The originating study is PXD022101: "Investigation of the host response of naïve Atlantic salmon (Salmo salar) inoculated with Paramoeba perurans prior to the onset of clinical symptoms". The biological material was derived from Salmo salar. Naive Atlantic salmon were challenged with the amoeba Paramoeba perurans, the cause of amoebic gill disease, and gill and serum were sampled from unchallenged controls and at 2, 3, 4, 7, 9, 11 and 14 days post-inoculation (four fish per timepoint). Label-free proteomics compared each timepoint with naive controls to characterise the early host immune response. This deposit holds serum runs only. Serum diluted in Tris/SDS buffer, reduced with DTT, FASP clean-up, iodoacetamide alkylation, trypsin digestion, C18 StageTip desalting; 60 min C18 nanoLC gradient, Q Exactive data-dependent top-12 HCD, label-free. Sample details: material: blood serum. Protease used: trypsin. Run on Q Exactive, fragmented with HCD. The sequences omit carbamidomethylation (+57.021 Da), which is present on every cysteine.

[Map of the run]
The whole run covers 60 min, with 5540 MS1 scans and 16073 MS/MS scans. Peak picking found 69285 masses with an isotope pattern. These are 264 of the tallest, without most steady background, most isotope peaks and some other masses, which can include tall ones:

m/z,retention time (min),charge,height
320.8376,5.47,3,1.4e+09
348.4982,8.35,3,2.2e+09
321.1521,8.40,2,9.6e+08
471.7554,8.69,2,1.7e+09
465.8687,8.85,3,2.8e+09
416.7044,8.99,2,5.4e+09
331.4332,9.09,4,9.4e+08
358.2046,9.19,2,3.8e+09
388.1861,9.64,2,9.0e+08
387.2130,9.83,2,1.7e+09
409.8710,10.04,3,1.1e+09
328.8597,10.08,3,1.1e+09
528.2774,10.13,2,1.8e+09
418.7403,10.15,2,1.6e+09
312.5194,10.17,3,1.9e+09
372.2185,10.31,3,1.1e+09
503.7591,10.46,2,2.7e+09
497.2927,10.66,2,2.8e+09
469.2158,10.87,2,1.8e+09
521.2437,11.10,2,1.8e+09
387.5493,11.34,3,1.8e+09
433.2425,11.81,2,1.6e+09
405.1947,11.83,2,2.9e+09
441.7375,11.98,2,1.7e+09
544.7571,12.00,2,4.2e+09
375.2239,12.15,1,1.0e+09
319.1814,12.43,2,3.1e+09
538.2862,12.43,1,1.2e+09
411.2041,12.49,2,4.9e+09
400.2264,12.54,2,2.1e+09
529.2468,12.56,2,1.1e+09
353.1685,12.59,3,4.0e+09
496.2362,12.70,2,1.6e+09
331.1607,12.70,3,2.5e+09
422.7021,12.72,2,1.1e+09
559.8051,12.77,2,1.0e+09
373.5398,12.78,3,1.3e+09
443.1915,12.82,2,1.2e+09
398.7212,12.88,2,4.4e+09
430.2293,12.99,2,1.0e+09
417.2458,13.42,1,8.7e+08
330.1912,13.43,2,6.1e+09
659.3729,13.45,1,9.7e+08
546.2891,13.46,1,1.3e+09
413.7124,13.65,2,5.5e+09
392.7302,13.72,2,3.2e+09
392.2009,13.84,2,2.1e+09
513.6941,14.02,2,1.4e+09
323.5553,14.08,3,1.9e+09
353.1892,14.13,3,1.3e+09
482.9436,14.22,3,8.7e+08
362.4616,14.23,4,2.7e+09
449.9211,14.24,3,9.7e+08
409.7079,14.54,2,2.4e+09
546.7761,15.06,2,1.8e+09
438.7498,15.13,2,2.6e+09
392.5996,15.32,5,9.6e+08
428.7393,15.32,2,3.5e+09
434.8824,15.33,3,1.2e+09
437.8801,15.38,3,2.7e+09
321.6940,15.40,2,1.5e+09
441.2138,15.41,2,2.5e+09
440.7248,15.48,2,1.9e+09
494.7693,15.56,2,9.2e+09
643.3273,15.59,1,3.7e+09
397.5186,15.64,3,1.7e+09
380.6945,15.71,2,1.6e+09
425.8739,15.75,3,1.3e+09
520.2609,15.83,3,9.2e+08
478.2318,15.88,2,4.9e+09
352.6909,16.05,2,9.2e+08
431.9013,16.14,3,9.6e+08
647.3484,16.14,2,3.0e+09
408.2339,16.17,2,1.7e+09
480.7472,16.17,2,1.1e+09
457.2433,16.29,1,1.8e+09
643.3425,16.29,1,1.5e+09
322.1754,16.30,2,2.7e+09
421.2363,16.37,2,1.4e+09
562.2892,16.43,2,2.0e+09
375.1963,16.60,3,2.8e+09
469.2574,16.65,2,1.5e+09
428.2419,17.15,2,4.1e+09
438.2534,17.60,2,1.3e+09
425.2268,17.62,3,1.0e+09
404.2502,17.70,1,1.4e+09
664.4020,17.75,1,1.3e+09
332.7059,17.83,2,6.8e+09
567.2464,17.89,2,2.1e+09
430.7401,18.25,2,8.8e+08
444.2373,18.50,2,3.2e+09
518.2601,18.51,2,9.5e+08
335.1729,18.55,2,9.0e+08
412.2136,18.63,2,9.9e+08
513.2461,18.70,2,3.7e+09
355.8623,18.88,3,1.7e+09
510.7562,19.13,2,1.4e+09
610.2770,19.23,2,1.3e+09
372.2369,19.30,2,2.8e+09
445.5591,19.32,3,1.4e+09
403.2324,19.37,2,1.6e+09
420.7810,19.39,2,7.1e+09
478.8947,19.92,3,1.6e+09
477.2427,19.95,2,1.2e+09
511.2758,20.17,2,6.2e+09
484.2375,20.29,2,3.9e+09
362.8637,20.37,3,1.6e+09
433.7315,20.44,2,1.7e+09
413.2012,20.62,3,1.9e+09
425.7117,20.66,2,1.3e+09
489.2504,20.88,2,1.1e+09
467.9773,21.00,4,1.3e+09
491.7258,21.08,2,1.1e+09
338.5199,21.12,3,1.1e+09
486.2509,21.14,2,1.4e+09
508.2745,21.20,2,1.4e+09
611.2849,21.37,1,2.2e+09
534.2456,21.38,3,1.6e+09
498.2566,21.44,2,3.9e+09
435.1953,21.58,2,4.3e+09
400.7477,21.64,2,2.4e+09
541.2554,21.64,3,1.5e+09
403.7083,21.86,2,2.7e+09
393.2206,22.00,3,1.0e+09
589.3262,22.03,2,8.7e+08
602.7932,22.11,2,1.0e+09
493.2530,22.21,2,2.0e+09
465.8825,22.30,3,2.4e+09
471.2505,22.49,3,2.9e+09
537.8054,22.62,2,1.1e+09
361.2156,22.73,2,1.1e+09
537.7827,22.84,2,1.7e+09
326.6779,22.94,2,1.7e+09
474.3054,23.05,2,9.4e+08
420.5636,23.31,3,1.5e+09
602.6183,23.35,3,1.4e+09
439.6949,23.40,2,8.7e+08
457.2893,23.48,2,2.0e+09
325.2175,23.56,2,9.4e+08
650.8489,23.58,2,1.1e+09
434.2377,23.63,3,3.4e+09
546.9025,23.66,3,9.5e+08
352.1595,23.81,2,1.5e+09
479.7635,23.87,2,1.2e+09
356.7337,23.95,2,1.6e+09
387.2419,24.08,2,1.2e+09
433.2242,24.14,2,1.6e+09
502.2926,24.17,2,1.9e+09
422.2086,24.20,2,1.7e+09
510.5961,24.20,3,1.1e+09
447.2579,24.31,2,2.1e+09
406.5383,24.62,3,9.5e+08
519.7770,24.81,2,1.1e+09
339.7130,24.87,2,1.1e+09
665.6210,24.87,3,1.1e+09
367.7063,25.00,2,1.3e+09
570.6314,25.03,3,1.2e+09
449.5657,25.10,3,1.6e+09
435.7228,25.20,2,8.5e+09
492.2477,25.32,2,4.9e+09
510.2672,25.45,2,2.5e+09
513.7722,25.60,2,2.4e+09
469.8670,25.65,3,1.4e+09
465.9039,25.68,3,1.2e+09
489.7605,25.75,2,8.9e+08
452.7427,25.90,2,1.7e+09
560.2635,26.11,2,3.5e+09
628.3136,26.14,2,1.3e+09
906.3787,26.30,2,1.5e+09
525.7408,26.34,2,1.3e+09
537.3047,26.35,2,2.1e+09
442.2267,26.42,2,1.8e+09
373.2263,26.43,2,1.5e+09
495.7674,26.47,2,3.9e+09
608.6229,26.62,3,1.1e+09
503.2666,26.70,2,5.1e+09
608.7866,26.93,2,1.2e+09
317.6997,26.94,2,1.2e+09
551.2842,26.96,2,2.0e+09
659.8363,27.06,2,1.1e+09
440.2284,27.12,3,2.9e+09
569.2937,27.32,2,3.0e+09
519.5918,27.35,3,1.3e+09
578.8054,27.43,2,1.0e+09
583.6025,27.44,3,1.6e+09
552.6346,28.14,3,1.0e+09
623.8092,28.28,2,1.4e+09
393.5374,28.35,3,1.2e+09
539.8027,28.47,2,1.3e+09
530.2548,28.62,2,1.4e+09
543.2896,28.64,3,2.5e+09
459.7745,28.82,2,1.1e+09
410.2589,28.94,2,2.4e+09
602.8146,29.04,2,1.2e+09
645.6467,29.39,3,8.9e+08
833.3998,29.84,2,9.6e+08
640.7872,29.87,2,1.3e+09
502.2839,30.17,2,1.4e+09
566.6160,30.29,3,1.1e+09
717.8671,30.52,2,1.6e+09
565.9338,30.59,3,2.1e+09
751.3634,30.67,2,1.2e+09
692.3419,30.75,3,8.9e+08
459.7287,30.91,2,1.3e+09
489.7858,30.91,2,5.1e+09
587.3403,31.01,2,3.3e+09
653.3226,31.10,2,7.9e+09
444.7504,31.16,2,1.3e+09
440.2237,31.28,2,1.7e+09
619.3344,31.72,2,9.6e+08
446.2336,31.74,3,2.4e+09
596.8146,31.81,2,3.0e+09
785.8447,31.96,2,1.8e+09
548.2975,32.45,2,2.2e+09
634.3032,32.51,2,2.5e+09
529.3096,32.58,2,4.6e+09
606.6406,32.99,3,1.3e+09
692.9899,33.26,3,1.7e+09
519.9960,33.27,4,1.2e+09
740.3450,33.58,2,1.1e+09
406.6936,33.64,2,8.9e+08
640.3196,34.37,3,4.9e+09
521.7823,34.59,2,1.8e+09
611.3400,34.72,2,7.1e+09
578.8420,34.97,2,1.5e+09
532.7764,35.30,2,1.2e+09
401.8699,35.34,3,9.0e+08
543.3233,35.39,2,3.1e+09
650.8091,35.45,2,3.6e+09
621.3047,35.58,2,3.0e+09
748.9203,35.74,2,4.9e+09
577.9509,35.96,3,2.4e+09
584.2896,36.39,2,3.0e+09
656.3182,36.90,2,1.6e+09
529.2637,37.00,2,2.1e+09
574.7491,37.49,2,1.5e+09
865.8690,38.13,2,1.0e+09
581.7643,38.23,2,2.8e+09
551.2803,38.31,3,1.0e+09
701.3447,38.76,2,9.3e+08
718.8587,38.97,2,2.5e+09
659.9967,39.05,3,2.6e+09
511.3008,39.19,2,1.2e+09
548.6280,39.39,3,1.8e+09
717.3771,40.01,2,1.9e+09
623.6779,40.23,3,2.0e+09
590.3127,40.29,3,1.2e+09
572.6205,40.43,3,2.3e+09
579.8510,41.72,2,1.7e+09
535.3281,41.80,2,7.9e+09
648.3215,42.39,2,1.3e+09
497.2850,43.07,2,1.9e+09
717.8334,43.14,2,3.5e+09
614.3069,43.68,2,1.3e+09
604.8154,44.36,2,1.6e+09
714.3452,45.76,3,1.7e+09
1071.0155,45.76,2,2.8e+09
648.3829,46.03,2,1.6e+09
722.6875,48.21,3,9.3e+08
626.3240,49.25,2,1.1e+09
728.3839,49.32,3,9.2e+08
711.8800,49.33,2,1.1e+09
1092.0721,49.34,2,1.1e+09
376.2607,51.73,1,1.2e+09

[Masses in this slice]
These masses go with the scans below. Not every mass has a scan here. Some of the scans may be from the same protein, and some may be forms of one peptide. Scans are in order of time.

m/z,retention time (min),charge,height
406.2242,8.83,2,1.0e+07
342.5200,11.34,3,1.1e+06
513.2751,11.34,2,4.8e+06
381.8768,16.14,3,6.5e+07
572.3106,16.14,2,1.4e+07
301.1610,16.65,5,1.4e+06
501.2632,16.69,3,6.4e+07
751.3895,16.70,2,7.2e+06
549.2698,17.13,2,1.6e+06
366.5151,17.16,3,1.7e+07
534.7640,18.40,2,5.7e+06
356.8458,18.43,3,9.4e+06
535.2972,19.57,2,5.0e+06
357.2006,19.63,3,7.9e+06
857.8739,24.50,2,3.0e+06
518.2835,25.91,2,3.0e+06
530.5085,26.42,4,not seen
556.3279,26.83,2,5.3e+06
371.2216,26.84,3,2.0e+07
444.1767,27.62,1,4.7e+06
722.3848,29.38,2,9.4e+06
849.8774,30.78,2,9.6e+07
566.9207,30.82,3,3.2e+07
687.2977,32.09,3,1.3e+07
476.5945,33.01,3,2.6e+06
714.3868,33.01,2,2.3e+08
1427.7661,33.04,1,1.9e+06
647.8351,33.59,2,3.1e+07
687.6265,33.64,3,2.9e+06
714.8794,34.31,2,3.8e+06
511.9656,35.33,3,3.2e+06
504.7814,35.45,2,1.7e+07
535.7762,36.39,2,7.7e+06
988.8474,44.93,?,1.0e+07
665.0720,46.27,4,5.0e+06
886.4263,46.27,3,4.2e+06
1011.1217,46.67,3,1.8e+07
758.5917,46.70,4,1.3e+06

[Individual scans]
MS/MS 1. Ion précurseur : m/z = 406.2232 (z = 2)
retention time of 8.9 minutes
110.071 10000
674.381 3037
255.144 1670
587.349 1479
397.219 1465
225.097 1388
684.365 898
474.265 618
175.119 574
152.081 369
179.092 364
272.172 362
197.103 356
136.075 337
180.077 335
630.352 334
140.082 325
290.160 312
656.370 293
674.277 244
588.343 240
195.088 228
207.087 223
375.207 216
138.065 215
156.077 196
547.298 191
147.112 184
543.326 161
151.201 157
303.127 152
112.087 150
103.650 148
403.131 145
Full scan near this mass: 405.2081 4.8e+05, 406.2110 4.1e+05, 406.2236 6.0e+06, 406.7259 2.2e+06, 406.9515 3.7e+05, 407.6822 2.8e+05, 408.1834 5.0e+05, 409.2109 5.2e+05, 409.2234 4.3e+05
Proposed peptides:
- HSLTTPR (98%)
From: Vitamin K-dependent protein S (pros1, A0ABM3D9X1)
Ions assigned: y1 = 175.12, y2 = 272.17, y4 = 474.27, y5 = 587.35, y6 = 674.38, b2 = 225.10, y2-NH3 = 255.14, y6-H2O = 656.37, b2-H2O = 207.09, a2 = 197.10, precursor-H2O^2 = 397.22, imm. H = 110.07, imm. R-NH3 = 112.09

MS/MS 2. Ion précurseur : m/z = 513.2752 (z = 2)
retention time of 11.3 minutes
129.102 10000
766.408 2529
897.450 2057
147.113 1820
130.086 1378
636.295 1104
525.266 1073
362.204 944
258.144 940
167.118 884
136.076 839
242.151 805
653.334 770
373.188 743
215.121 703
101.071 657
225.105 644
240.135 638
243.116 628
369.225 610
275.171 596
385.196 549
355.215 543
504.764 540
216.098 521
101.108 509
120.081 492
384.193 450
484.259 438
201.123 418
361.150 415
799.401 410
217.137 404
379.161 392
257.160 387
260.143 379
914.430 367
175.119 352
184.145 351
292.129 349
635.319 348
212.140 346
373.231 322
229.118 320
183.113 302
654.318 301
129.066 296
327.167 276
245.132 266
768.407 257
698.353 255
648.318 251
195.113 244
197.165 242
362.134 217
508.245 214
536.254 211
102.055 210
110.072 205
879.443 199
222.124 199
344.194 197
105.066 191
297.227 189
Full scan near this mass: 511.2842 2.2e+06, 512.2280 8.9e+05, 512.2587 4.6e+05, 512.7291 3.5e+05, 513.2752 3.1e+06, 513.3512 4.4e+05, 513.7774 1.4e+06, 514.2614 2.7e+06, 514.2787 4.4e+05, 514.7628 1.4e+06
Proposed peptides:
- KMIQYSQK (99%)
From: Albumin 2-like (LOC106570911, A0A1S3M7K5)
Ions assigned: y1 = 147.11, y2 = 275.17, y3 = 362.20, y4 = 525.27, y5 = 653.33, y5^2 = 327.17, y6 = 766.41, y7 = 897.45, b2 = 260.14, b3 = 373.23, b7 = 879.44, y1-H2O = 129.10, y1-NH3 = 130.09, y2-H2O = 257.16, y2-NH3 = 258.14, y3-H2O = 344.19, y4-NH3 = 508.25, y5-H2O = 635.32, y5-NH3 = 636.30, b2-NH3 = 243.12, b3-H2O = 355.22, b4-NH3 = 484.26, a1 = 101.11, precursor-NH3^2 = 504.76, SQ internal = 216.10, MI-CO internal = 217.14, IQ internal = 242.15, MI internal = 245.13, QY internal = 292.13, QYS-H2O internal = 361.15, MIQ internal = 373.19, QYS internal = 379.16, MIQY internal = 536.25, imm. Q = 101.07, imm. Y = 136.08

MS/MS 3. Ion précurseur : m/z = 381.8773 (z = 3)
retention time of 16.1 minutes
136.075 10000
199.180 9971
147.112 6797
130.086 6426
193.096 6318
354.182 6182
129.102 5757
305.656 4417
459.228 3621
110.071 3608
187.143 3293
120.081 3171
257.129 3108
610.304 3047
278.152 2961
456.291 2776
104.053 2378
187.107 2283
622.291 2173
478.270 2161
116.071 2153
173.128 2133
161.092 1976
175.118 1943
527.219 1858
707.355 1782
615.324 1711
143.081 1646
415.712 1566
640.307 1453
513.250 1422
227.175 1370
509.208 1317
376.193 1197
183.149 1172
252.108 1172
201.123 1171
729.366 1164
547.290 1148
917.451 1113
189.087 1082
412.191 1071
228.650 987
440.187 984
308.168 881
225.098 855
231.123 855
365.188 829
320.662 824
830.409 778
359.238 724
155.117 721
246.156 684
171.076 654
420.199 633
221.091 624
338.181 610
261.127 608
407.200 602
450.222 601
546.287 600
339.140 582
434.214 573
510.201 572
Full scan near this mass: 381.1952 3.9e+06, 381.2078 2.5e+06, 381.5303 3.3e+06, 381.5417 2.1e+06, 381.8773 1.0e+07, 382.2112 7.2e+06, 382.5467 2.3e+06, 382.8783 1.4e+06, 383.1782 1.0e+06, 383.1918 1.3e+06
Proposed peptides:
- IISTNHSIMK (99%)
From: Albumin 2-like (LOC106570911, A0A1S3M7K5)
Ions assigned: y1 = 147.11, y2 = 278.15, y4 = 478.27, y5 = 615.32, y5^2 = 308.17, y6 = 729.37, y6^2 = 365.19, y7 = 830.41, y7^2 = 415.71, y8 = 917.45, y8^2 = 459.23, b2 = 227.18, y1-H2O = 129.10, y1-NH3 = 130.09, y2-NH3 = 261.13, y4-NH3^2 = 231.12, y7-NH3^2 = 407.20, y8-H2O^2 = 450.22, a2 = 199.18, HSI internal = 338.18, NHS internal = 339.14, STNH internal = 440.19, imm. M = 104.05, imm. H = 110.07

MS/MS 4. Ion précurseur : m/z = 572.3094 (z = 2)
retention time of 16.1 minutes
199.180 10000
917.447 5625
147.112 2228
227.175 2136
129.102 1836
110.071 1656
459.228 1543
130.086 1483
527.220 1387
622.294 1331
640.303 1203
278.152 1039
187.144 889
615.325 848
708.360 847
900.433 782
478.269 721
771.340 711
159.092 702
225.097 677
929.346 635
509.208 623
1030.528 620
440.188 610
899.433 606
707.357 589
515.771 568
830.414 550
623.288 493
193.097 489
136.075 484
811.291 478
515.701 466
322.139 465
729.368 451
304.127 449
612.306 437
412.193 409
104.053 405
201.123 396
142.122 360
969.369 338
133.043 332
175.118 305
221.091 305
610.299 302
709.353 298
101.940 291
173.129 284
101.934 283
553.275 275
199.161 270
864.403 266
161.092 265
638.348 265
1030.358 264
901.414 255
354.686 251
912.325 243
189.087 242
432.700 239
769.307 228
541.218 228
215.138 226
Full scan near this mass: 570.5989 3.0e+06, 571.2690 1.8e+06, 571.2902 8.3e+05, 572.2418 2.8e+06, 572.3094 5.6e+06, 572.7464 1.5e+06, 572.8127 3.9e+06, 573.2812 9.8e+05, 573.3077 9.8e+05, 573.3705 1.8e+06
The same neutral mass as scan 3, in a different charge state and at about the same time. Recurring here: that scan's y1, y2, y4, y5, y6, y7, y8 and y8^2.
Proposed peptides:
- IISTNHSIMK (90%)
From: Albumin 2-like (LOC106570911, A0A1S3M7K5)
Ions assigned: y1 = 147.11, y2 = 278.15, y4 = 478.27, y5 = 615.33, y6 = 729.37, y7 = 830.41, y8 = 917.45, y8^2 = 459.23, y9 = 1030.53, y9^2 = 515.77, b2 = 227.18, y1-H2O = 129.10, y1-NH3 = 130.09, y8-H2O = 899.43, a2 = 199.18, ST-CO internal = 161.09, IS-CO internal = 173.13, ST internal = 189.09, IS internal = 201.12, HS internal = 225.10, STNH internal = 440.19, imm. M = 104.05, imm. H = 110.07

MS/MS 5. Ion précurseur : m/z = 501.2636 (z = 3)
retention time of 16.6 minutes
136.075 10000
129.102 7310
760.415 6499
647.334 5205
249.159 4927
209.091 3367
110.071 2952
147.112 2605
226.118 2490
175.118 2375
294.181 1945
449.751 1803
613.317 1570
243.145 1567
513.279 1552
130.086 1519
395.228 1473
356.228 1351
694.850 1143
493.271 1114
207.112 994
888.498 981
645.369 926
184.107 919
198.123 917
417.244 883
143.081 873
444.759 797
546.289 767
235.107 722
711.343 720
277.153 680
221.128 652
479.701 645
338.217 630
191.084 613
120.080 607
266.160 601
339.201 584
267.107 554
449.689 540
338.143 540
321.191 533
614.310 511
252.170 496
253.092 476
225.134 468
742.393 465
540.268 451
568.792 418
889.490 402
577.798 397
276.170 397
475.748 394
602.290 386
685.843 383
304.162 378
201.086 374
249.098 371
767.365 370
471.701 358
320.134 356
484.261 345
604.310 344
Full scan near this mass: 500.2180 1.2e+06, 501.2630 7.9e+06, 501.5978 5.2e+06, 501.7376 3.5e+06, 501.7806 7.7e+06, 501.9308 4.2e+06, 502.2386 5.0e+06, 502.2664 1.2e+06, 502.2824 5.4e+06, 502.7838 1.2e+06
Proposed peptides:
- LYAEHKDHITFK (99%)
From: Complement factor H (cfhl5, A0ABM3CBB4)
Ions assigned: y1 = 147.11, y2 = 294.18, y3 = 395.23, y5 = 645.37, y7 = 888.50, y8^2 = 513.28, y9^2 = 577.80, y10^2 = 613.32, y11^2 = 694.85, b2 = 277.15, b6 = 742.39, y1-H2O = 129.10, y1-NH3 = 130.09, y2-H2O = 276.17, y9-H2O^2 = 568.79, y10-H2O^2 = 604.31, y11-H2O^2 = 685.84, a2 = 249.16, AE internal = 201.09, YA-CO internal = 207.11, YA internal = 235.11, EH-H2O internal = 249.10, DH internal = 253.09, HK internal = 266.16, EH internal = 267.11, AEH-H2O internal = 320.13, AEH internal = 338.14, imm. H = 110.07, imm. F = 120.08, imm. Y = 136.08
Apparently also in the isolation window: NKLTELER, 2+, precursor 501.78. Ions: y1 = 175.12, b2 = 243.15, y2 = 304.16, b3 = 356.23, y3 = 417.24, y4 = 546.29, y5 = 647.33, y6 = 760.42

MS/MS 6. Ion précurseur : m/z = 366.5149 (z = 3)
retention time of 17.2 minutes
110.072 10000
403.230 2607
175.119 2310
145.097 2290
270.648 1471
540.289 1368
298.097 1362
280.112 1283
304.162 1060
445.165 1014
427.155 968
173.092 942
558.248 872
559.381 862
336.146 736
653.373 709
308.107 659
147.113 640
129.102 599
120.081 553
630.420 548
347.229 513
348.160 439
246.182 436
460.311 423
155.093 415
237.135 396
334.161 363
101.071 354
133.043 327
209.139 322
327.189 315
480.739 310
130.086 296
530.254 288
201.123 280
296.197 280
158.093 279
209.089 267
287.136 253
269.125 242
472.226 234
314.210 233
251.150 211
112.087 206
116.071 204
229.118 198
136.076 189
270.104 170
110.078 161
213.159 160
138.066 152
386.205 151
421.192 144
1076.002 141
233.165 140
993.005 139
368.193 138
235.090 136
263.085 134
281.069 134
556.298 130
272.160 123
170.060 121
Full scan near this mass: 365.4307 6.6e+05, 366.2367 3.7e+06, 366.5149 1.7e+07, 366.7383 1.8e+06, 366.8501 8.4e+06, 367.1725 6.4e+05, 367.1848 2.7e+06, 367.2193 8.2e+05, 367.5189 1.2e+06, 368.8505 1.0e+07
Proposed peptides:
- HCFLHVER (99%)
From: Vitamin K-dependent protein S (pros1, A0ABM3D9X1)
Ions assigned: y1 = 175.12, y2 = 304.16, y3 = 403.23, y4 = 540.29, y4^2 = 270.65, y5 = 653.37, y5^2 = 327.19, y7^2 = 480.74, b2 = 298.10, b3 = 445.17, b4 = 558.25, b5^2 = 348.16, y1-NH3 = 158.09, y2-NH3 = 287.14, y3-NH3 = 386.21, y7-NH3^2 = 472.23, b3-H2O = 427.16, a2 = 270.10, a4 = 530.25, VE-CO internal = 201.12, HV-CO internal = 209.14, VE internal = 229.12, HV internal = 237.14, LH internal = 251.15, CF-CO internal = 280.11, CF internal = 308.11, CFL internal = 421.19, imm. H = 110.07, imm. R-NH3 = 112.09, imm. F = 120.08, imm. C(cam) = 133.04

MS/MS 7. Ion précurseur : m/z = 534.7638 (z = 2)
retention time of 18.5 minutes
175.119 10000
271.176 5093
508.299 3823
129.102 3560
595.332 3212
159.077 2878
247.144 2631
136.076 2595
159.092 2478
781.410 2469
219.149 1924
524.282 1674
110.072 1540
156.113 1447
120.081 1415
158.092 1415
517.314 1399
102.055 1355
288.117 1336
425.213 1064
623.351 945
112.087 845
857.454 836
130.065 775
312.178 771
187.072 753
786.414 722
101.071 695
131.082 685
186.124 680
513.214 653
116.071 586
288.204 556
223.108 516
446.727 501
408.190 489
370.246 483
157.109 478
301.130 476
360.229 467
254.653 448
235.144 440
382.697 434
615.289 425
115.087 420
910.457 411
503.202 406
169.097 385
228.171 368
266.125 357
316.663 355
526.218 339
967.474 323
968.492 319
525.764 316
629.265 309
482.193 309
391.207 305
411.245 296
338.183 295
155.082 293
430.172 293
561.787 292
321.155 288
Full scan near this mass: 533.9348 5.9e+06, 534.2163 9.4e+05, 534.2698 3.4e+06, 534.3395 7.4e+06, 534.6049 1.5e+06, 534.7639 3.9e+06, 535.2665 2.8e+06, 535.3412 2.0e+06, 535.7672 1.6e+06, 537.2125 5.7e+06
Proposed peptides:
- TGEWSPVHR (99%)
From: Mannan-binding lectin serine protease 2 (LOC106597909, A0A1S3QWE3)
Ions assigned: y1 = 175.12, y2 = 312.18, y3 = 411.25, y4 = 508.30, y4^2 = 254.65, y5 = 595.33, y6 = 781.41, y6^2 = 391.21, y7 = 910.46, y8 = 967.47, b2 = 159.08, b3 = 288.12, y1-H2O = 157.11, y1-NH3 = 158.09, y6-NH3^2 = 382.70, y7-H2O^2 = 446.73, a2 = 131.08, precursor-H2O^2 = 525.76, GE internal = 187.07, imm. E = 102.06, imm. H = 110.07, imm. R-NH3 = 112.09, imm. W = 159.09
Apparently also in the isolation window: GKEYHQAYVVSYR, 3+, precursor 533.93. Ions: b2 = 186.12, y2 = 338.18, y3 = 425.21, y4 = 524.28, b5 = 615.29, y5 = 623.35, y6 = 786.41, y7 = 857.45

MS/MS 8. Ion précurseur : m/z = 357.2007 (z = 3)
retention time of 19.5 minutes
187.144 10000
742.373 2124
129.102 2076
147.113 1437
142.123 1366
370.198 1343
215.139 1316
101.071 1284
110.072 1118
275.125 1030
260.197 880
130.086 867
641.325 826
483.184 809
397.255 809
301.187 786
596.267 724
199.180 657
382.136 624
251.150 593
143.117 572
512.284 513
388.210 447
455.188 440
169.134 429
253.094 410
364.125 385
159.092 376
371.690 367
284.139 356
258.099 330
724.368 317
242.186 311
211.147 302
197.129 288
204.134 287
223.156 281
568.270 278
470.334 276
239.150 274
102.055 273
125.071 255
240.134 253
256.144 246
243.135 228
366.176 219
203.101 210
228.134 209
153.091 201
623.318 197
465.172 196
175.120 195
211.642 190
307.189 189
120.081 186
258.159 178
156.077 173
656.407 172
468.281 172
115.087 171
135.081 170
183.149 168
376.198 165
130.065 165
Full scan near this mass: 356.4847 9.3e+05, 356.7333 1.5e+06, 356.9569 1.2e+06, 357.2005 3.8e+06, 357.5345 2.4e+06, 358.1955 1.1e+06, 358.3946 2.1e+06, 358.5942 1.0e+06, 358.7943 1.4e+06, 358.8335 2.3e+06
Proposed peptides:
- TIITEDHLK (99%)
From: Albumin 2-like (LOC106570911, A0A1S3M7K5)
Ions assigned: y1 = 147.11, y2 = 260.20, y3 = 397.26, y4 = 512.28, y5 = 641.33, y6 = 742.37, y6^2 = 371.69, b2 = 215.14, y1-H2O = 129.10, y1-NH3 = 130.09, y2-H2O = 242.19, y5-H2O = 623.32, y6-H2O = 724.37, b2-H2O = 197.13, a2 = 187.14, HL-CO internal = 223.16, HL internal = 251.15, DH internal = 253.09, EDH-H2O internal = 364.13, DHL internal = 366.18, EDH internal = 382.14, TEDH internal = 483.18, imm. E = 102.06, imm. H = 110.07

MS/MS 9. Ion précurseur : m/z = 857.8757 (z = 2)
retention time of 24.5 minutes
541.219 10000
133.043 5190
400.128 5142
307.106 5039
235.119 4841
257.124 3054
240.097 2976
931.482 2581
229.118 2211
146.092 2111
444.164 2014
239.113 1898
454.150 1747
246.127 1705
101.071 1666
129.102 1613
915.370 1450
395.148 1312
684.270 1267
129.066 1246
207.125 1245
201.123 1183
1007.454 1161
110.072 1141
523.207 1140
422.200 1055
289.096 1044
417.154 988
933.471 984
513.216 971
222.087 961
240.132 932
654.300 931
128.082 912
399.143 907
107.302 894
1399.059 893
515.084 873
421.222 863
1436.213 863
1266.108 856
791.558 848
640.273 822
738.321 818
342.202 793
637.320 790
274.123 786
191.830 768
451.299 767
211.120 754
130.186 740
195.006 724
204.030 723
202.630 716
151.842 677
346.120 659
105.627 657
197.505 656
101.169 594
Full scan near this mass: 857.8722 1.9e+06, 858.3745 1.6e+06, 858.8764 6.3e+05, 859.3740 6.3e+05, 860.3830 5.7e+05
Proposed peptides:
- QQCINGVM(ox)NLPHCQ (99%)
From: Complement factor H (cfhl5, A0ABM3CBB4)
Ions assigned: y2 = 307.11, y3 = 444.16, y4 = 541.22, y5 = 654.30, y7 = 915.37, b2 = 257.12, b3 = 417.15, y1-H2O = 129.07, y2-H2O = 289.10, y4-H2O = 523.21, b2-H2O = 239.11, b2-NH3 = 240.10, b3-H2O = 399.14, b3-NH3 = 400.13, b4-NH3 = 513.22, b6-NH3 = 684.27, a1 = 101.07, PH-CO internal = 207.13, PH internal = 235.12, CI-CO internal = 246.13, CI internal = 274.12, PHC internal = 395.15, imm. H = 110.07, imm. C(cam) = 133.04

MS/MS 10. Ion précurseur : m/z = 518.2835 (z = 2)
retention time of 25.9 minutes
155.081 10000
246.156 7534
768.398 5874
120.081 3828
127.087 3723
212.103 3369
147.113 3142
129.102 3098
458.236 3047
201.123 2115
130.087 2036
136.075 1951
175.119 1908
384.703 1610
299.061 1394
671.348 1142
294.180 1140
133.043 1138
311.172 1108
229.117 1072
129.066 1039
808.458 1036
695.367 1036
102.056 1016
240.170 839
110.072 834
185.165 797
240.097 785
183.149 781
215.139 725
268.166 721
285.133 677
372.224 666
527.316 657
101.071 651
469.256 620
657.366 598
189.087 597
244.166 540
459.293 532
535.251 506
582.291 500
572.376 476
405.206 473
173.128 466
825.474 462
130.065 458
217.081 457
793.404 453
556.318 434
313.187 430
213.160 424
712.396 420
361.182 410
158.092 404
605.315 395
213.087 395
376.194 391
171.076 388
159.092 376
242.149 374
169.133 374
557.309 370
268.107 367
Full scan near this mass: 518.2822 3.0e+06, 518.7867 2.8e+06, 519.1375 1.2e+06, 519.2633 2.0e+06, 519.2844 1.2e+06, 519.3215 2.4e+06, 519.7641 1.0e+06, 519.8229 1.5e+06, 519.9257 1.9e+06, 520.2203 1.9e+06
Proposed peptides:
- GPLPNVPN(deam)AR (99%)
From: Complement factor H (cfhl5, A0ABM3CBB4)
Ions assigned: y1 = 175.12, y2 = 246.16, y3 = 361.18, y4 = 458.24, y5 = 557.31, y6 = 671.35, y7 = 768.40, y7^2 = 384.70, b2 = 155.08, b3 = 268.17, y1-NH3 = 158.09, y7-NH3^2 = 376.19, b7-H2O = 657.37, a2 = 127.09, a3 = 240.17, PN internal = 212.10, PN(deam) internal = 213.09, PNV internal = 311.17

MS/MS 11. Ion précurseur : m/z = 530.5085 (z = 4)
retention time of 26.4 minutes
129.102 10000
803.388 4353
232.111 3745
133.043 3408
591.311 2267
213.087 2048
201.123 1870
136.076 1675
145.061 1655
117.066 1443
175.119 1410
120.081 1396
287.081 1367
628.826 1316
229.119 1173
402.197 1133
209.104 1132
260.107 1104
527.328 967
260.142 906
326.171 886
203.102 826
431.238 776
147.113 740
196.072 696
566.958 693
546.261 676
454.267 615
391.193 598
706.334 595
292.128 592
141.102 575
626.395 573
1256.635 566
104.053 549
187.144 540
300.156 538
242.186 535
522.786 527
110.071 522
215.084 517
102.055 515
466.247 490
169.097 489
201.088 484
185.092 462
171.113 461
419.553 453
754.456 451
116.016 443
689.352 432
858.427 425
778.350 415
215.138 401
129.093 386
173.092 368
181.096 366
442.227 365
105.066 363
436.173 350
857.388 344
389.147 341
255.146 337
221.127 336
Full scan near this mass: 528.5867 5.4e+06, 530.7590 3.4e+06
Proposed peptides:
- GSCVEAMKPDIKPDSLSER (99%)
From: Albumin 2-like (LOC106570911, A0A1S3M7K5)
Ions assigned: y1 = 175.12, y3 = 391.19, y5 = 591.31, y6 = 706.33, y7 = 803.39, y7^2 = 402.20, y8^2 = 466.25, y9^2 = 522.79, y11 = 1256.64, y11^2 = 628.83, y11^3 = 419.55, y15^2 = 858.43, b2 = 145.06, b3-H2O = 287.08, a2 = 117.07, VEA internal = 300.16, PDI internal = 326.17, CVE internal = 389.15, KPDI internal = 454.27, imm. E = 102.06, imm. M = 104.05, imm. C(cam) = 133.04

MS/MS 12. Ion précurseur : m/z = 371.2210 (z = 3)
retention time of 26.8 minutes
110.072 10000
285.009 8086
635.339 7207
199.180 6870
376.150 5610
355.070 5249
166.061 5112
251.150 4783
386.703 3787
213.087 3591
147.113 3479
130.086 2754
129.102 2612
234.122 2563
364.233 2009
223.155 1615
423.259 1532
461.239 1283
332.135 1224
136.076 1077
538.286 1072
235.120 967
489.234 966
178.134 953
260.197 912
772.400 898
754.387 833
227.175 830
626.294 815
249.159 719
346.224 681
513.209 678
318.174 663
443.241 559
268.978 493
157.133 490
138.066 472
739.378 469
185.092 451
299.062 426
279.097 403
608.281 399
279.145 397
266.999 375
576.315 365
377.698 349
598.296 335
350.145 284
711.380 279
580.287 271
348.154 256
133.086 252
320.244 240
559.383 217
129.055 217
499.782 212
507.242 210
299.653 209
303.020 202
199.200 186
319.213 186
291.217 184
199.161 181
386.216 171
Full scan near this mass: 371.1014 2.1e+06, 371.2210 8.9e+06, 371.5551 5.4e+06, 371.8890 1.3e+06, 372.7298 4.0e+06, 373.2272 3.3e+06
Proposed peptides:
- IIIHPDYIK (99%)
From: Mannan-binding lectin serine protease 2 (LOC106597909, A0A1S3QWE3)
Ions assigned: y1 = 147.11, y2 = 260.20, y3 = 423.26, y4 = 538.29, y5 = 635.34, y5^2 = 318.17, y6 = 772.40, y6^2 = 386.70, y7^2 = 443.24, y8^2 = 499.78, b2 = 227.18, y1-H2O = 129.10, y1-NH3 = 130.09, y6-H2O = 754.39, y6-H2O^2 = 377.70, a2 = 199.18, PD-CO internal = 185.09, PD internal = 213.09, IH-CO internal = 223.16, HP internal = 235.12, IH internal = 251.15, DY internal = 279.10, HPD internal = 350.15, IIH internal = 364.23, PDY internal = 376.15, PDYI internal = 489.23, HPDY internal = 513.21, imm. H = 110.07, imm. Y = 136.08

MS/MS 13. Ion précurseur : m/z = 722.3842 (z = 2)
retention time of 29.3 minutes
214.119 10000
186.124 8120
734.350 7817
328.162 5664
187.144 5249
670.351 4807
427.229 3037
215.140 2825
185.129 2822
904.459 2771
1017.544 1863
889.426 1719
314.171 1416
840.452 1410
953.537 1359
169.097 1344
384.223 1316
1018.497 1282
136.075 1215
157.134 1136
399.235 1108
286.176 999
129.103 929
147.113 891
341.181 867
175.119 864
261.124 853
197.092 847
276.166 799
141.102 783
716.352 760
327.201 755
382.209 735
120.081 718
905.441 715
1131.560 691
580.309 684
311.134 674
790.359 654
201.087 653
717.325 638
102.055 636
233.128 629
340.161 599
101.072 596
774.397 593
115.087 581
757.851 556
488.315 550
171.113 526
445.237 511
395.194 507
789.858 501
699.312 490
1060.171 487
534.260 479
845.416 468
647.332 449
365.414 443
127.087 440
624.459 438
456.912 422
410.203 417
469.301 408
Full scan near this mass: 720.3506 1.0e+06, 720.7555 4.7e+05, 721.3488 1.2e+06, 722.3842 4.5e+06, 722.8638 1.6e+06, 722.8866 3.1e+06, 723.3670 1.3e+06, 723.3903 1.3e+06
Proposed peptides:
- NVNVIGIPQNTM(ox)K (99%)
From: Complement factor H (cfhl5, A0ABM3CBB4)
Ions assigned: y1 = 147.11, y3 = 395.19, y6 = 734.35, y8 = 904.46, y9 = 1017.54, b2 = 214.12, b3 = 328.16, b4 = 427.23, y1-H2O = 129.10, y4-CH4SO = 445.24, y6-CH4SO = 670.35, y6-NH3 = 717.33, y8-CH4SO = 840.45, y9-CH4SO = 953.54, b2-NH3 = 197.09, b3-NH3 = 311.13, b4-NH3 = 410.20, b6-NH3 = 580.31, a2 = 186.12, a4 = 399.24, IG internal = 171.11, NVI internal = 327.20, PQN internal = 340.16, NVIG internal = 384.22, imm. Q = 101.07

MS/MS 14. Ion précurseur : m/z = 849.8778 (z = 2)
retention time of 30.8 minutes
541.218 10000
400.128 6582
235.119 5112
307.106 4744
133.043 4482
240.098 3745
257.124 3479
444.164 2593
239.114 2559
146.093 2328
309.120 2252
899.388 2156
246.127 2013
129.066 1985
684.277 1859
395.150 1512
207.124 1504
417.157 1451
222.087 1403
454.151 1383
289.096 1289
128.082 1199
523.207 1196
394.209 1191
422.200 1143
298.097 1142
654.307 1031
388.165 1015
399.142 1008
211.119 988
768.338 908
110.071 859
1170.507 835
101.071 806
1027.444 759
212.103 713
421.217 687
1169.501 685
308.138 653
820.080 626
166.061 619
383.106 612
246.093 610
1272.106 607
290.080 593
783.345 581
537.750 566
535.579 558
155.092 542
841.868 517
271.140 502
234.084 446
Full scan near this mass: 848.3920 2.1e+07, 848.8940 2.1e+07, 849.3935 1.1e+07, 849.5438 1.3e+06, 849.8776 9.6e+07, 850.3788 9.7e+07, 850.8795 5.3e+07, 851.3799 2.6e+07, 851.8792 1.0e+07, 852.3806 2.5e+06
Relative to scan 9, this peptide measures about 16.00 Da lighter. The peaks in common include that scan's b2, b3, y2, y3, y4 and y5. Moved by the same mass: that scan's y7 to 899.39.
Proposed peptides:
- QQCINGVMNLPHCQ (99%)
From: Complement factor H (cfhl5, A0ABM3CBB4)
Ions assigned: y2 = 307.11, y3 = 444.16, y4 = 541.22, y5 = 654.31, y6 = 768.34, y7 = 899.39, y10 = 1169.50, b2 = 257.12, b3 = 417.16, y1-H2O = 129.07, y2-H2O = 289.10, y2-NH3 = 290.08, y4-H2O = 523.21, b2-H2O = 239.11, b2-NH3 = 240.10, b3-H2O = 399.14, b3-NH3 = 400.13, b6-NH3 = 684.28, b7-NH3 = 783.35, b9-H2O = 1027.44, a1 = 101.07, PH-CO internal = 207.12, PH internal = 235.12, MN internal = 246.09, NGV internal = 271.14, HC internal = 298.10, CIN internal = 388.17, PHC internal = 395.15, imm. H = 110.07, imm. C(cam) = 133.04, y10 M+1 = 1170.51

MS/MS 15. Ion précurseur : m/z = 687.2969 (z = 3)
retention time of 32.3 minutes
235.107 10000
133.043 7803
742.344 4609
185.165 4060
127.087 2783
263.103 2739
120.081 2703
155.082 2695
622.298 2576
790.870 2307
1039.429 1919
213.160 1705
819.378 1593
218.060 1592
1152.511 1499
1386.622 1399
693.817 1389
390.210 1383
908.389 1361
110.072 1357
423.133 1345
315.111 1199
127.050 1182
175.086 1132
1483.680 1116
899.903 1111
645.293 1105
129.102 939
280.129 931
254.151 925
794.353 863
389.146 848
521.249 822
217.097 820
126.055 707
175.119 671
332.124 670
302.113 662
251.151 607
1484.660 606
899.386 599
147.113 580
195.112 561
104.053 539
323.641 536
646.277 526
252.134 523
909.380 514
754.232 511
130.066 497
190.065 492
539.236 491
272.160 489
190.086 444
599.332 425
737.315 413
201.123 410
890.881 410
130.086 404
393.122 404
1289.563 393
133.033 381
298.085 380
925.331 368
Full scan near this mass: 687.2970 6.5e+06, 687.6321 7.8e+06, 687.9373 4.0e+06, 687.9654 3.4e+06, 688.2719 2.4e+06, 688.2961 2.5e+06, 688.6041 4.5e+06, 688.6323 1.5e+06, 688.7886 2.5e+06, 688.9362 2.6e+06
Proposed peptides:
- DFCGPPPHLMNGDTMGGTR (99%)
From: Complement factor H (cfhl5, A0ABM3CBB4)
Ions assigned: y1 = 175.12, y4 = 390.21, y5 = 521.25, y6 = 622.30, y7 = 737.32, y8 = 794.35, y10 = 1039.43, y12 = 1289.56, y12^2 = 645.29, y13 = 1386.62, y13^2 = 693.82, y14 = 1483.68, y14^2 = 742.34, y15^2 = 790.87, y16^2 = 819.38, y17^2 = 899.39, b2 = 263.10, b3 = 423.13, b10 = 1152.51, y17-NH3^2 = 890.88, a2 = 235.11, GP-CO internal = 127.09, GP internal = 155.08, CG-CO internal = 190.07, PP internal = 195.11, CG internal = 218.06, HL internal = 251.15, GPP internal = 252.13, CGP internal = 315.11, imm. M = 104.05, imm. H = 110.07, imm. F = 120.08, imm. C(cam) = 133.04

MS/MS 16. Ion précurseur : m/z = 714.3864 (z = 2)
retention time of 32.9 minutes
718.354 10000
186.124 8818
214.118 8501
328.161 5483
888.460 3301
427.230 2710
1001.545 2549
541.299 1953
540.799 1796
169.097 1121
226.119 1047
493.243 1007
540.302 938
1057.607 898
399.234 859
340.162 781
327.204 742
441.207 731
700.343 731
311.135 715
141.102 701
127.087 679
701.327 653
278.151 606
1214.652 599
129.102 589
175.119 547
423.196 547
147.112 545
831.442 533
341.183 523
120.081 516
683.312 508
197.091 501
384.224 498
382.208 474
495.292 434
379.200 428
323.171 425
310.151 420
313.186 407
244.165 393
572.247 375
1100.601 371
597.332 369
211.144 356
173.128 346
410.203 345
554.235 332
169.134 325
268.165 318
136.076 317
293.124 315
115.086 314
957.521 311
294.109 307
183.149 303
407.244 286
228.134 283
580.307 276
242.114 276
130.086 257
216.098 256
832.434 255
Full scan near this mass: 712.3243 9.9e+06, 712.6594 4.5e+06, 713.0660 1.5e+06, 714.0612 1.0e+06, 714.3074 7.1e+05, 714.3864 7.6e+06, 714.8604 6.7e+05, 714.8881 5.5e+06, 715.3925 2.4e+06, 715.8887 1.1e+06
Against scan 13, this peptide measures about 16.00 Da lighter. The peaks in common include scan 13's b2, b3, b4 and y1. Moved by the same mass: scan 13's y3 to 379.20, y6 to 718.35, y8 to 888.46, y9 to 1001.55.
Proposed peptides:
- NVNVIGIPQNTMK (99%)
From: Complement factor H (cfhl5, A0ABM3CBB4)
Ions assigned: y1 = 147.11, y2 = 278.15, y3 = 379.20, y4 = 493.24, y6 = 718.35, y7 = 831.44, y8 = 888.46, y9 = 1001.55, y10 = 1100.60, y11 = 1214.65, b2 = 214.12, b3 = 328.16, b4 = 427.23, b6 = 597.33, y1-H2O = 129.10, y1-NH3 = 130.09, y6-H2O = 700.34, y6-NH3 = 701.33, b2-NH3 = 197.09, b3-H2O = 310.15, b3-NH3 = 311.14, b4-NH3 = 410.20, b6-NH3 = 580.31, a2 = 186.12, a4 = 399.23, IP-CO internal = 183.15, IP internal = 211.14, NT internal = 216.10, PQ internal = 226.12, GIP internal = 268.17, VNV internal = 313.19, NVI internal = 327.20, PQN internal = 340.16, NVIG internal = 384.22, PQNT internal = 441.21, PQNTM internal = 572.25

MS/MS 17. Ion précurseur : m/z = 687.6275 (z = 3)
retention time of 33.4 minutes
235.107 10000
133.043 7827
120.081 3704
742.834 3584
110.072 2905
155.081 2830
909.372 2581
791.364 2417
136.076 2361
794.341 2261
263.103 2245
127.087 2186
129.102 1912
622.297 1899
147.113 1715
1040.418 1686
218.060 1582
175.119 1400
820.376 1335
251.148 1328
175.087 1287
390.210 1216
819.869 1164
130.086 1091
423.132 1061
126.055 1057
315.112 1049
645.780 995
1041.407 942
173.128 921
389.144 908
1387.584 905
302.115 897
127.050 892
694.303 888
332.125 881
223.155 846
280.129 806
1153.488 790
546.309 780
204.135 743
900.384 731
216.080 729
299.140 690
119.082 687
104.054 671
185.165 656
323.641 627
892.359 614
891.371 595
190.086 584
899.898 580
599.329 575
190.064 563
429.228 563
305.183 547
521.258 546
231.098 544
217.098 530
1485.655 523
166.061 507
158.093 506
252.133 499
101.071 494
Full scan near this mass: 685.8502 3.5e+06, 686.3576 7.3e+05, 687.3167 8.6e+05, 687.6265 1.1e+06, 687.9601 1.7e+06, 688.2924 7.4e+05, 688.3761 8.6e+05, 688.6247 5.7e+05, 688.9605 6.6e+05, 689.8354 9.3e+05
Relative to scan 15, the neutral mass is about 0.99 Da heavier. Shared peaks include scan 15's b2, b3, y1, y4, y5, y6 and y8. Moved by the same mass, divided by the ion's charge: that scan's y10 to 1040.42, y12^2 to 645.78, y13 to 1387.58, y13^2 to 694.30, y14^2 to 742.83.
Proposed peptides:
- DFCGPPPHLMN(deam)GDTMGGTR (99%)
From: Complement factor H (cfhl5, A0ABM3CBB4)
Ions assigned: y1 = 175.12, y4 = 390.21, y5 = 521.26, y6 = 622.30, y8 = 794.34, y9 = 909.37, y10 = 1040.42, y11 = 1153.49, y12^2 = 645.78, y13 = 1387.58, y13^2 = 694.30, y14^2 = 742.83, y15^2 = 791.36, y16^2 = 819.87, y17^2 = 899.90, b2 = 263.10, b3 = 423.13, y1-NH3 = 158.09, y9-H2O = 891.37, y9-NH3 = 892.36, a2 = 235.11, GP-CO internal = 127.09, GP internal = 155.08, CG-CO internal = 190.06, CG internal = 218.06, HL-CO internal = 223.16, HL internal = 251.15, GPP internal = 252.13, CGP internal = 315.11, imm. M = 104.05, imm. H = 110.07, imm. F = 120.08, imm. C(cam) = 133.04, y16^2 M+1 = 820.38

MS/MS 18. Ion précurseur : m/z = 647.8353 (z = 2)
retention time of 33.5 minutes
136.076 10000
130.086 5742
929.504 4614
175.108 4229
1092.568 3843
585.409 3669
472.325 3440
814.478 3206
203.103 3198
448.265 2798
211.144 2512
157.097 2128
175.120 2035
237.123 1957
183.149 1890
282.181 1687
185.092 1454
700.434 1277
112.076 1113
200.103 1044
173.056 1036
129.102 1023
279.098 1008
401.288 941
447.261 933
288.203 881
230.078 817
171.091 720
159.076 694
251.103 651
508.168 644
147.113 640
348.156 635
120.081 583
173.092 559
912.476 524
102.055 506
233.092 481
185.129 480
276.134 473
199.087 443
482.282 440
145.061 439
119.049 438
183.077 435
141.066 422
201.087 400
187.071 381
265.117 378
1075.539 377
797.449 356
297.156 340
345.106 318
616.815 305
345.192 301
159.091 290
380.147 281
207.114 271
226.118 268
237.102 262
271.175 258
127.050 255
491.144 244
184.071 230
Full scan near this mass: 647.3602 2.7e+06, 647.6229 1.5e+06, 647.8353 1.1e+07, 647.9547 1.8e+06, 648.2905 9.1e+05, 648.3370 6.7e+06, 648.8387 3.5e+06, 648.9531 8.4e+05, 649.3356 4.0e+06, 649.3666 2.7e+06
Proposed peptides:
- TTYDNDIALIR (99%)
From: Mannan-binding lectin serine protease 2 (LOC106597909, A0A1S3QWE3)
Ions assigned: y1 = 175.12, y2 = 288.20, y3 = 401.29, y4 = 472.33, y5 = 585.41, y6 = 700.43, y7 = 814.48, y8 = 929.50, y9 = 1092.57, b2 = 203.10, y2-NH3 = 271.18, y7-NH3 = 797.45, y8-NH3 = 912.48, y9-NH3 = 1075.54, b2-H2O = 185.09, b3-H2O = 348.16, a2 = 175.11, IA internal = 185.13, DN internal = 230.08, TY-CO internal = 237.12, YD-CO internal = 251.10, TY internal = 265.12, YD internal = 279.10, DND internal = 345.11, TYD internal = 380.15, YDND internal = 508.17, imm. Y = 136.08

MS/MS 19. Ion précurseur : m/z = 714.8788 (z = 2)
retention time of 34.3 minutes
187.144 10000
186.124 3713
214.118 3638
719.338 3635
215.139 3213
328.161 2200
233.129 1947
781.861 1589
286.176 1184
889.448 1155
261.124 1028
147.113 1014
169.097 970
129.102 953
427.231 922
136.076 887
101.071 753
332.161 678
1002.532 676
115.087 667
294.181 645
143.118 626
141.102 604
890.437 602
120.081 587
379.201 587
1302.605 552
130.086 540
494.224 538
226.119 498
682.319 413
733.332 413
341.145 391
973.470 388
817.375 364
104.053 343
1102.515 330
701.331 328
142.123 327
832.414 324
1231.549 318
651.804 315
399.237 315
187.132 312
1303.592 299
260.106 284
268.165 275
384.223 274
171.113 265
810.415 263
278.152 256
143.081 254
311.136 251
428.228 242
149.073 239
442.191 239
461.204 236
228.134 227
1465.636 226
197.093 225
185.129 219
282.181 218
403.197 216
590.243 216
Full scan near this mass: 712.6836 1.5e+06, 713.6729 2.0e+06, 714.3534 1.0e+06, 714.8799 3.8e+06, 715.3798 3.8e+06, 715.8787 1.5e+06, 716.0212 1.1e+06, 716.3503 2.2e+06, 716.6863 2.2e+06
Relative to scan 16, this peptide measures about 0.98 Da heavier. The peaks in common include that scan's b2, b3, b4, y1, y2 and y3. Shifted by that mass: scan 16's y4 to 494.22, y6 to 719.34, y7 to 832.41, y8 to 889.45, y9 to 1002.53.
Proposed peptides:
- NVNVIGIPQN(deam)TMK (95%)
- NVNVIGIPQ(deam)NTMK (5%)
From: Complement factor H (cfhl5, A0ABM3CBB4)
Ions assigned (best match): y1 = 147.11, y2 = 278.15, y3 = 379.20, y4 = 494.22, y6 = 719.34, y7 = 832.41, y8 = 889.45, y9 = 1002.53, b2 = 214.12, b3 = 328.16, b4 = 427.23, y1-H2O = 129.10, y1-NH3 = 130.09, y2-NH3 = 261.12, y6-H2O = 701.33, b2-NH3 = 197.09, b3-NH3 = 311.14, a2 = 186.12, a4 = 399.24, GIP internal = 268.17, PQN(deam) internal = 341.15, NVIG internal = 384.22, PQN(deam)T internal = 442.19, imm. Q = 101.07, imm. M = 104.05

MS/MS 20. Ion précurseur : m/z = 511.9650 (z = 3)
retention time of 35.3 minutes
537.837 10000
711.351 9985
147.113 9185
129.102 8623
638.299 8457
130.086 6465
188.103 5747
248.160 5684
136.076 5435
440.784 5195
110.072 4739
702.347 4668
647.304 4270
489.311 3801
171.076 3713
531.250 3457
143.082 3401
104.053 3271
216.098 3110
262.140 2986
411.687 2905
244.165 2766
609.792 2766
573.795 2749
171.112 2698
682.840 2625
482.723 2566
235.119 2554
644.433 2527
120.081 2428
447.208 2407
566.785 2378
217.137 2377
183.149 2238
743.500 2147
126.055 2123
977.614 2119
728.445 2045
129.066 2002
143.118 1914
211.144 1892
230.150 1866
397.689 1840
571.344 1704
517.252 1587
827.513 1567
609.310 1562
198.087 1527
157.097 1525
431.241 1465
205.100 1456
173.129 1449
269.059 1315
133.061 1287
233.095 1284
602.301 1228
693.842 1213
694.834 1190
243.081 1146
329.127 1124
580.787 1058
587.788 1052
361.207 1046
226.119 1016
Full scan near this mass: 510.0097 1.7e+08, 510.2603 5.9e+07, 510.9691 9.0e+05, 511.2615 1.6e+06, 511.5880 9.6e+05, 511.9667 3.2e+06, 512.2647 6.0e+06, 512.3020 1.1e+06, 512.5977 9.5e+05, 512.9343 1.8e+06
Proposed peptides:
- NTMLPPHVILAVTK (99%)
From: Albumin 2-like (LOC106570911, A0A1S3M7K5)
Ions assigned: y1 = 147.11, y2 = 248.16, y6 = 644.43, y7 = 743.50, y8^2 = 440.78, y9 = 977.61, y9^2 = 489.31, y10^2 = 537.84, b2 = 216.10, y1-H2O = 129.10, y1-NH3 = 130.09, y2-H2O = 230.15, b2-H2O = 198.09, b3-H2O = 329.13, a2 = 188.10, PPHV internal = 431.24, imm. M = 104.05, imm. H = 110.07

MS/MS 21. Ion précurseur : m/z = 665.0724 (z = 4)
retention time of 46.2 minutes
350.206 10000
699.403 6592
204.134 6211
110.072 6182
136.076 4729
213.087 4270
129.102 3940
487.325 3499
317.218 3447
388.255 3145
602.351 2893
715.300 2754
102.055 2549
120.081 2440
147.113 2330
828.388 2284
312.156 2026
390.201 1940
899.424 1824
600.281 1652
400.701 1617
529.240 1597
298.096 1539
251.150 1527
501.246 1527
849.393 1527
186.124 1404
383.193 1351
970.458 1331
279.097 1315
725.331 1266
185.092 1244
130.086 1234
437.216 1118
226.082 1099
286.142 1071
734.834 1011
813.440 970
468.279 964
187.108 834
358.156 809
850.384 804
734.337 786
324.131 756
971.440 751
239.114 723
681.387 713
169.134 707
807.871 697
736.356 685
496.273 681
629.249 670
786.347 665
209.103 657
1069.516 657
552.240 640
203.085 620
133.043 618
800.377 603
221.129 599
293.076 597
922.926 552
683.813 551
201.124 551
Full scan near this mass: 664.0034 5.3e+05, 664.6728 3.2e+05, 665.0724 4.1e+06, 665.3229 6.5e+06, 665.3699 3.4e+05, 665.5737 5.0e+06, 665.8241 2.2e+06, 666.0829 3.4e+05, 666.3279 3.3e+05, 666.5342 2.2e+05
Proposed peptides:
- YDLHADIAAVCHTFTENPDVALGK (99%)
From: Albumin 2-like (LOC106570911, A0A1S3M7K5)
Ions assigned: y1 = 147.11, y2 = 204.13, y3 = 317.22, y4 = 388.26, y5 = 487.33, y6 = 602.35, y7 = 699.40, y7^2 = 350.21, y8 = 813.44, b2 = 279.10, b4 = 529.24, b5 = 600.28, b6 = 715.30, b6^2 = 358.16, b7 = 828.39, b8 = 899.42, b9 = 970.46, b12^2 = 683.81, b13^2 = 734.34, b14^2 = 807.87, y1-H2O = 129.10, y1-NH3 = 130.09, y2-H2O = 186.12, y2-NH3 = 187.11, y7-H2O = 681.39, b13-H2O^2 = 725.33, b15-H2O^2 = 849.39, a4 = 501.25, PD-CO internal = 185.09, HA internal = 209.10, PD internal = 213.09, HT internal = 239.11, LH internal = 251.15, DVA internal = 286.14, CH internal = 298.10, PDV internal = 312.16, HAD internal = 324.13, PDVA internal = 383.19, DLHA internal = 437.22, PDVAL internal = 496.27, imm. E = 102.06, imm. H = 110.07, imm. F = 120.08, imm. C(cam) = 133.04, imm. Y = 136.08, b13^2 M+1 = 734.83

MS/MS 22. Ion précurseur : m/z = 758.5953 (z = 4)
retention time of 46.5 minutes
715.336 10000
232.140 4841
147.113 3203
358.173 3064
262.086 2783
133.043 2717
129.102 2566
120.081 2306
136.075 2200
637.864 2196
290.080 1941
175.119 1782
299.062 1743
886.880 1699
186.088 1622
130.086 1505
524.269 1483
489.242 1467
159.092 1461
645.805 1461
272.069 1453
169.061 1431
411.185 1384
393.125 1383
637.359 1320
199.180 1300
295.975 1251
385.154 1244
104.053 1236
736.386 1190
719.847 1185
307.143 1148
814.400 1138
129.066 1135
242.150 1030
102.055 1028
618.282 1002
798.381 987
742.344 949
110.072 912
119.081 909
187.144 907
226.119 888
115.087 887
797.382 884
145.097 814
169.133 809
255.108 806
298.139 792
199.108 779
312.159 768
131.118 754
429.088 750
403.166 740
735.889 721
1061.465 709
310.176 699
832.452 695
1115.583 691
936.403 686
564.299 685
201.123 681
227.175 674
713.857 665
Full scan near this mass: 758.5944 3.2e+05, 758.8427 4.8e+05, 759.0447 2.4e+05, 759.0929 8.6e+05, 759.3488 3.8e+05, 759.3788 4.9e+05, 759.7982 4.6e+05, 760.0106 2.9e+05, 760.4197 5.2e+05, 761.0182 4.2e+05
Proposed peptides:
- TCMVSGWSNHLPICEVVSCVPEAADGR (90%)
From: Complement factor H (cfhl5, A0ABM3CBB4)
Ions assigned: y1 = 175.12, y2 = 232.14, y5 = 489.24, y6 = 618.28, y7 = 715.34, y7^2 = 358.17, y8 = 814.40, y10 = 1061.47, b2 = 262.09, b3 = 393.13, b13^2 = 742.34, b15^2 = 886.88, y8-NH3 = 797.38, PEA internal = 298.14, ICE-H2O internal = 385.15, ICE internal = 403.17, imm. E = 102.06, imm. M = 104.05, imm. H = 110.07, imm. C(cam) = 133.04, imm. W = 159.09

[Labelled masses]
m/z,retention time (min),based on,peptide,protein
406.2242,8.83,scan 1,HSLTTPR,pros1
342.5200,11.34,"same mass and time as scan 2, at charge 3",KMIQYSQK,Albumin 2-like (A0A1S3M7K5)
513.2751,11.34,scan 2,KMIQYSQK,Albumin 2-like (A0A1S3M7K5)
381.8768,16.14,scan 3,IISTNHSIMK,Albumin 2-like (A0A1S3M7K5)
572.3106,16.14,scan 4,IISTNHSIMK,Albumin 2-like (A0A1S3M7K5)
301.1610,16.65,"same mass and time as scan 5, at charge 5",LYAEHKDHITFK,cfhl5
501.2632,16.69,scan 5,LYAEHKDHITFK,cfhl5
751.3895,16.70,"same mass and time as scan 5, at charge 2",LYAEHKDHITFK,cfhl5
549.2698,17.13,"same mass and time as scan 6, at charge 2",HCFLHVER,pros1
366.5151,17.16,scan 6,HCFLHVER,pros1
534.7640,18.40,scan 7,TGEWSPVHR,Mannan-binding lectin serine protease 2 (A0A1S3QWE3)
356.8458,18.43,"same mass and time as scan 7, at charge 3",TGEWSPVHR,Mannan-binding lectin serine protease 2 (A0A1S3QWE3)
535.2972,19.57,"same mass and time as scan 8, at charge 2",TIITEDHLK,Albumin 2-like (A0A1S3M7K5)
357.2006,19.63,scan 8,TIITEDHLK,Albumin 2-like (A0A1S3M7K5)
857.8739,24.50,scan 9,QQCINGVM(ox)NLPHCQ,cfhl5
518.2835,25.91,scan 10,GPLPNVPN(deam)AR,cfhl5
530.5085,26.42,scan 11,GSCVEAMKPDIKPDSLSER,Albumin 2-like (A0A1S3M7K5)
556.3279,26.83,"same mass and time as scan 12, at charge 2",IIIHPDYIK,Mannan-binding lectin serine protease 2 (A0A1S3QWE3)
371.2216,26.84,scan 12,IIIHPDYIK,Mannan-binding lectin serine protease 2 (A0A1S3QWE3)
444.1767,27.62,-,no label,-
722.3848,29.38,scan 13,NVNVIGIPQNTM(ox)K,cfhl5
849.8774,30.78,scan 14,QQCINGVMNLPHCQ,cfhl5
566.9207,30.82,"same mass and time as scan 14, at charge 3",QQCINGVMNLPHCQ,cfhl5
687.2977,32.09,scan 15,DFCGPPPHLMNGDTMGGTR,cfhl5
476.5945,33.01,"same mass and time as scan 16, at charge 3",NVNVIGIPQNTMK,cfhl5
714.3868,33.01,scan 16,NVNVIGIPQNTMK,cfhl5
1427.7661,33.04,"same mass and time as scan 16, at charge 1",NVNVIGIPQNTMK,cfhl5
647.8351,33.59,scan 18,TTYDNDIALIR,Mannan-binding lectin serine protease 2 (A0A1S3QWE3)
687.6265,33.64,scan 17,DFCGPPPHLMN(deam)GDTMGGTR,cfhl5
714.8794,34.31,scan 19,NVNVIGIPQN(deam)TMK (site uncertain),cfhl5
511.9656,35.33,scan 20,NTMLPPHVILAVTK,Albumin 2-like (A0A1S3M7K5)
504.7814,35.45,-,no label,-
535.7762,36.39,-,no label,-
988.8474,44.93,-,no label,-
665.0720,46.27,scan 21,YDLHADIAAVCHTFTENPDVALGK,Albumin 2-like (A0A1S3M7K5)
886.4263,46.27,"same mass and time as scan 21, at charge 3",YDLHADIAAVCHTFTENPDVALGK,Albumin 2-like (A0A1S3M7K5)
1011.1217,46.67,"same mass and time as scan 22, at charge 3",TCMVSGWSNHLPICEVVSCVPEAADGR,cfhl5
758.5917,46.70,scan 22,TCMVSGWSNHLPICEVVSCVPEAADGR,cfhl5

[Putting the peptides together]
- Scans 1 and 6: 2 peptides of Vitamin K-dependent protein S (pros1, A0ABM3D9X1). These scans cover residues 475-482 and 673-679 of its 685 residues.
- Scans 2, 3, 4, 8, 11, 20 and 21: 6 peptides of Albumin 2-like (LOC106570911, A0A1S3M7K5). These scans cover residues 162-175, 233-240, 307-349 and 560-578 of its 608 residues.
- Scans 5, 9, 10, 13, 14, 15, 16, 17, 19 and 22: 6 peptides of Complement factor H (cfhl5, A0ABM3CBB4). These scans cover residues 42-51, 146-172, 236-248, 290-308, 375-386 and 402-415 of its 415 residues.
- Scans 7, 12 and 18: 3 peptides of Mannan-binding lectin serine protease 2 (LOC106597909, A0A1S3QWE3). These scans cover residues 339-347, 508-516 and 524-534 of its 696 residues.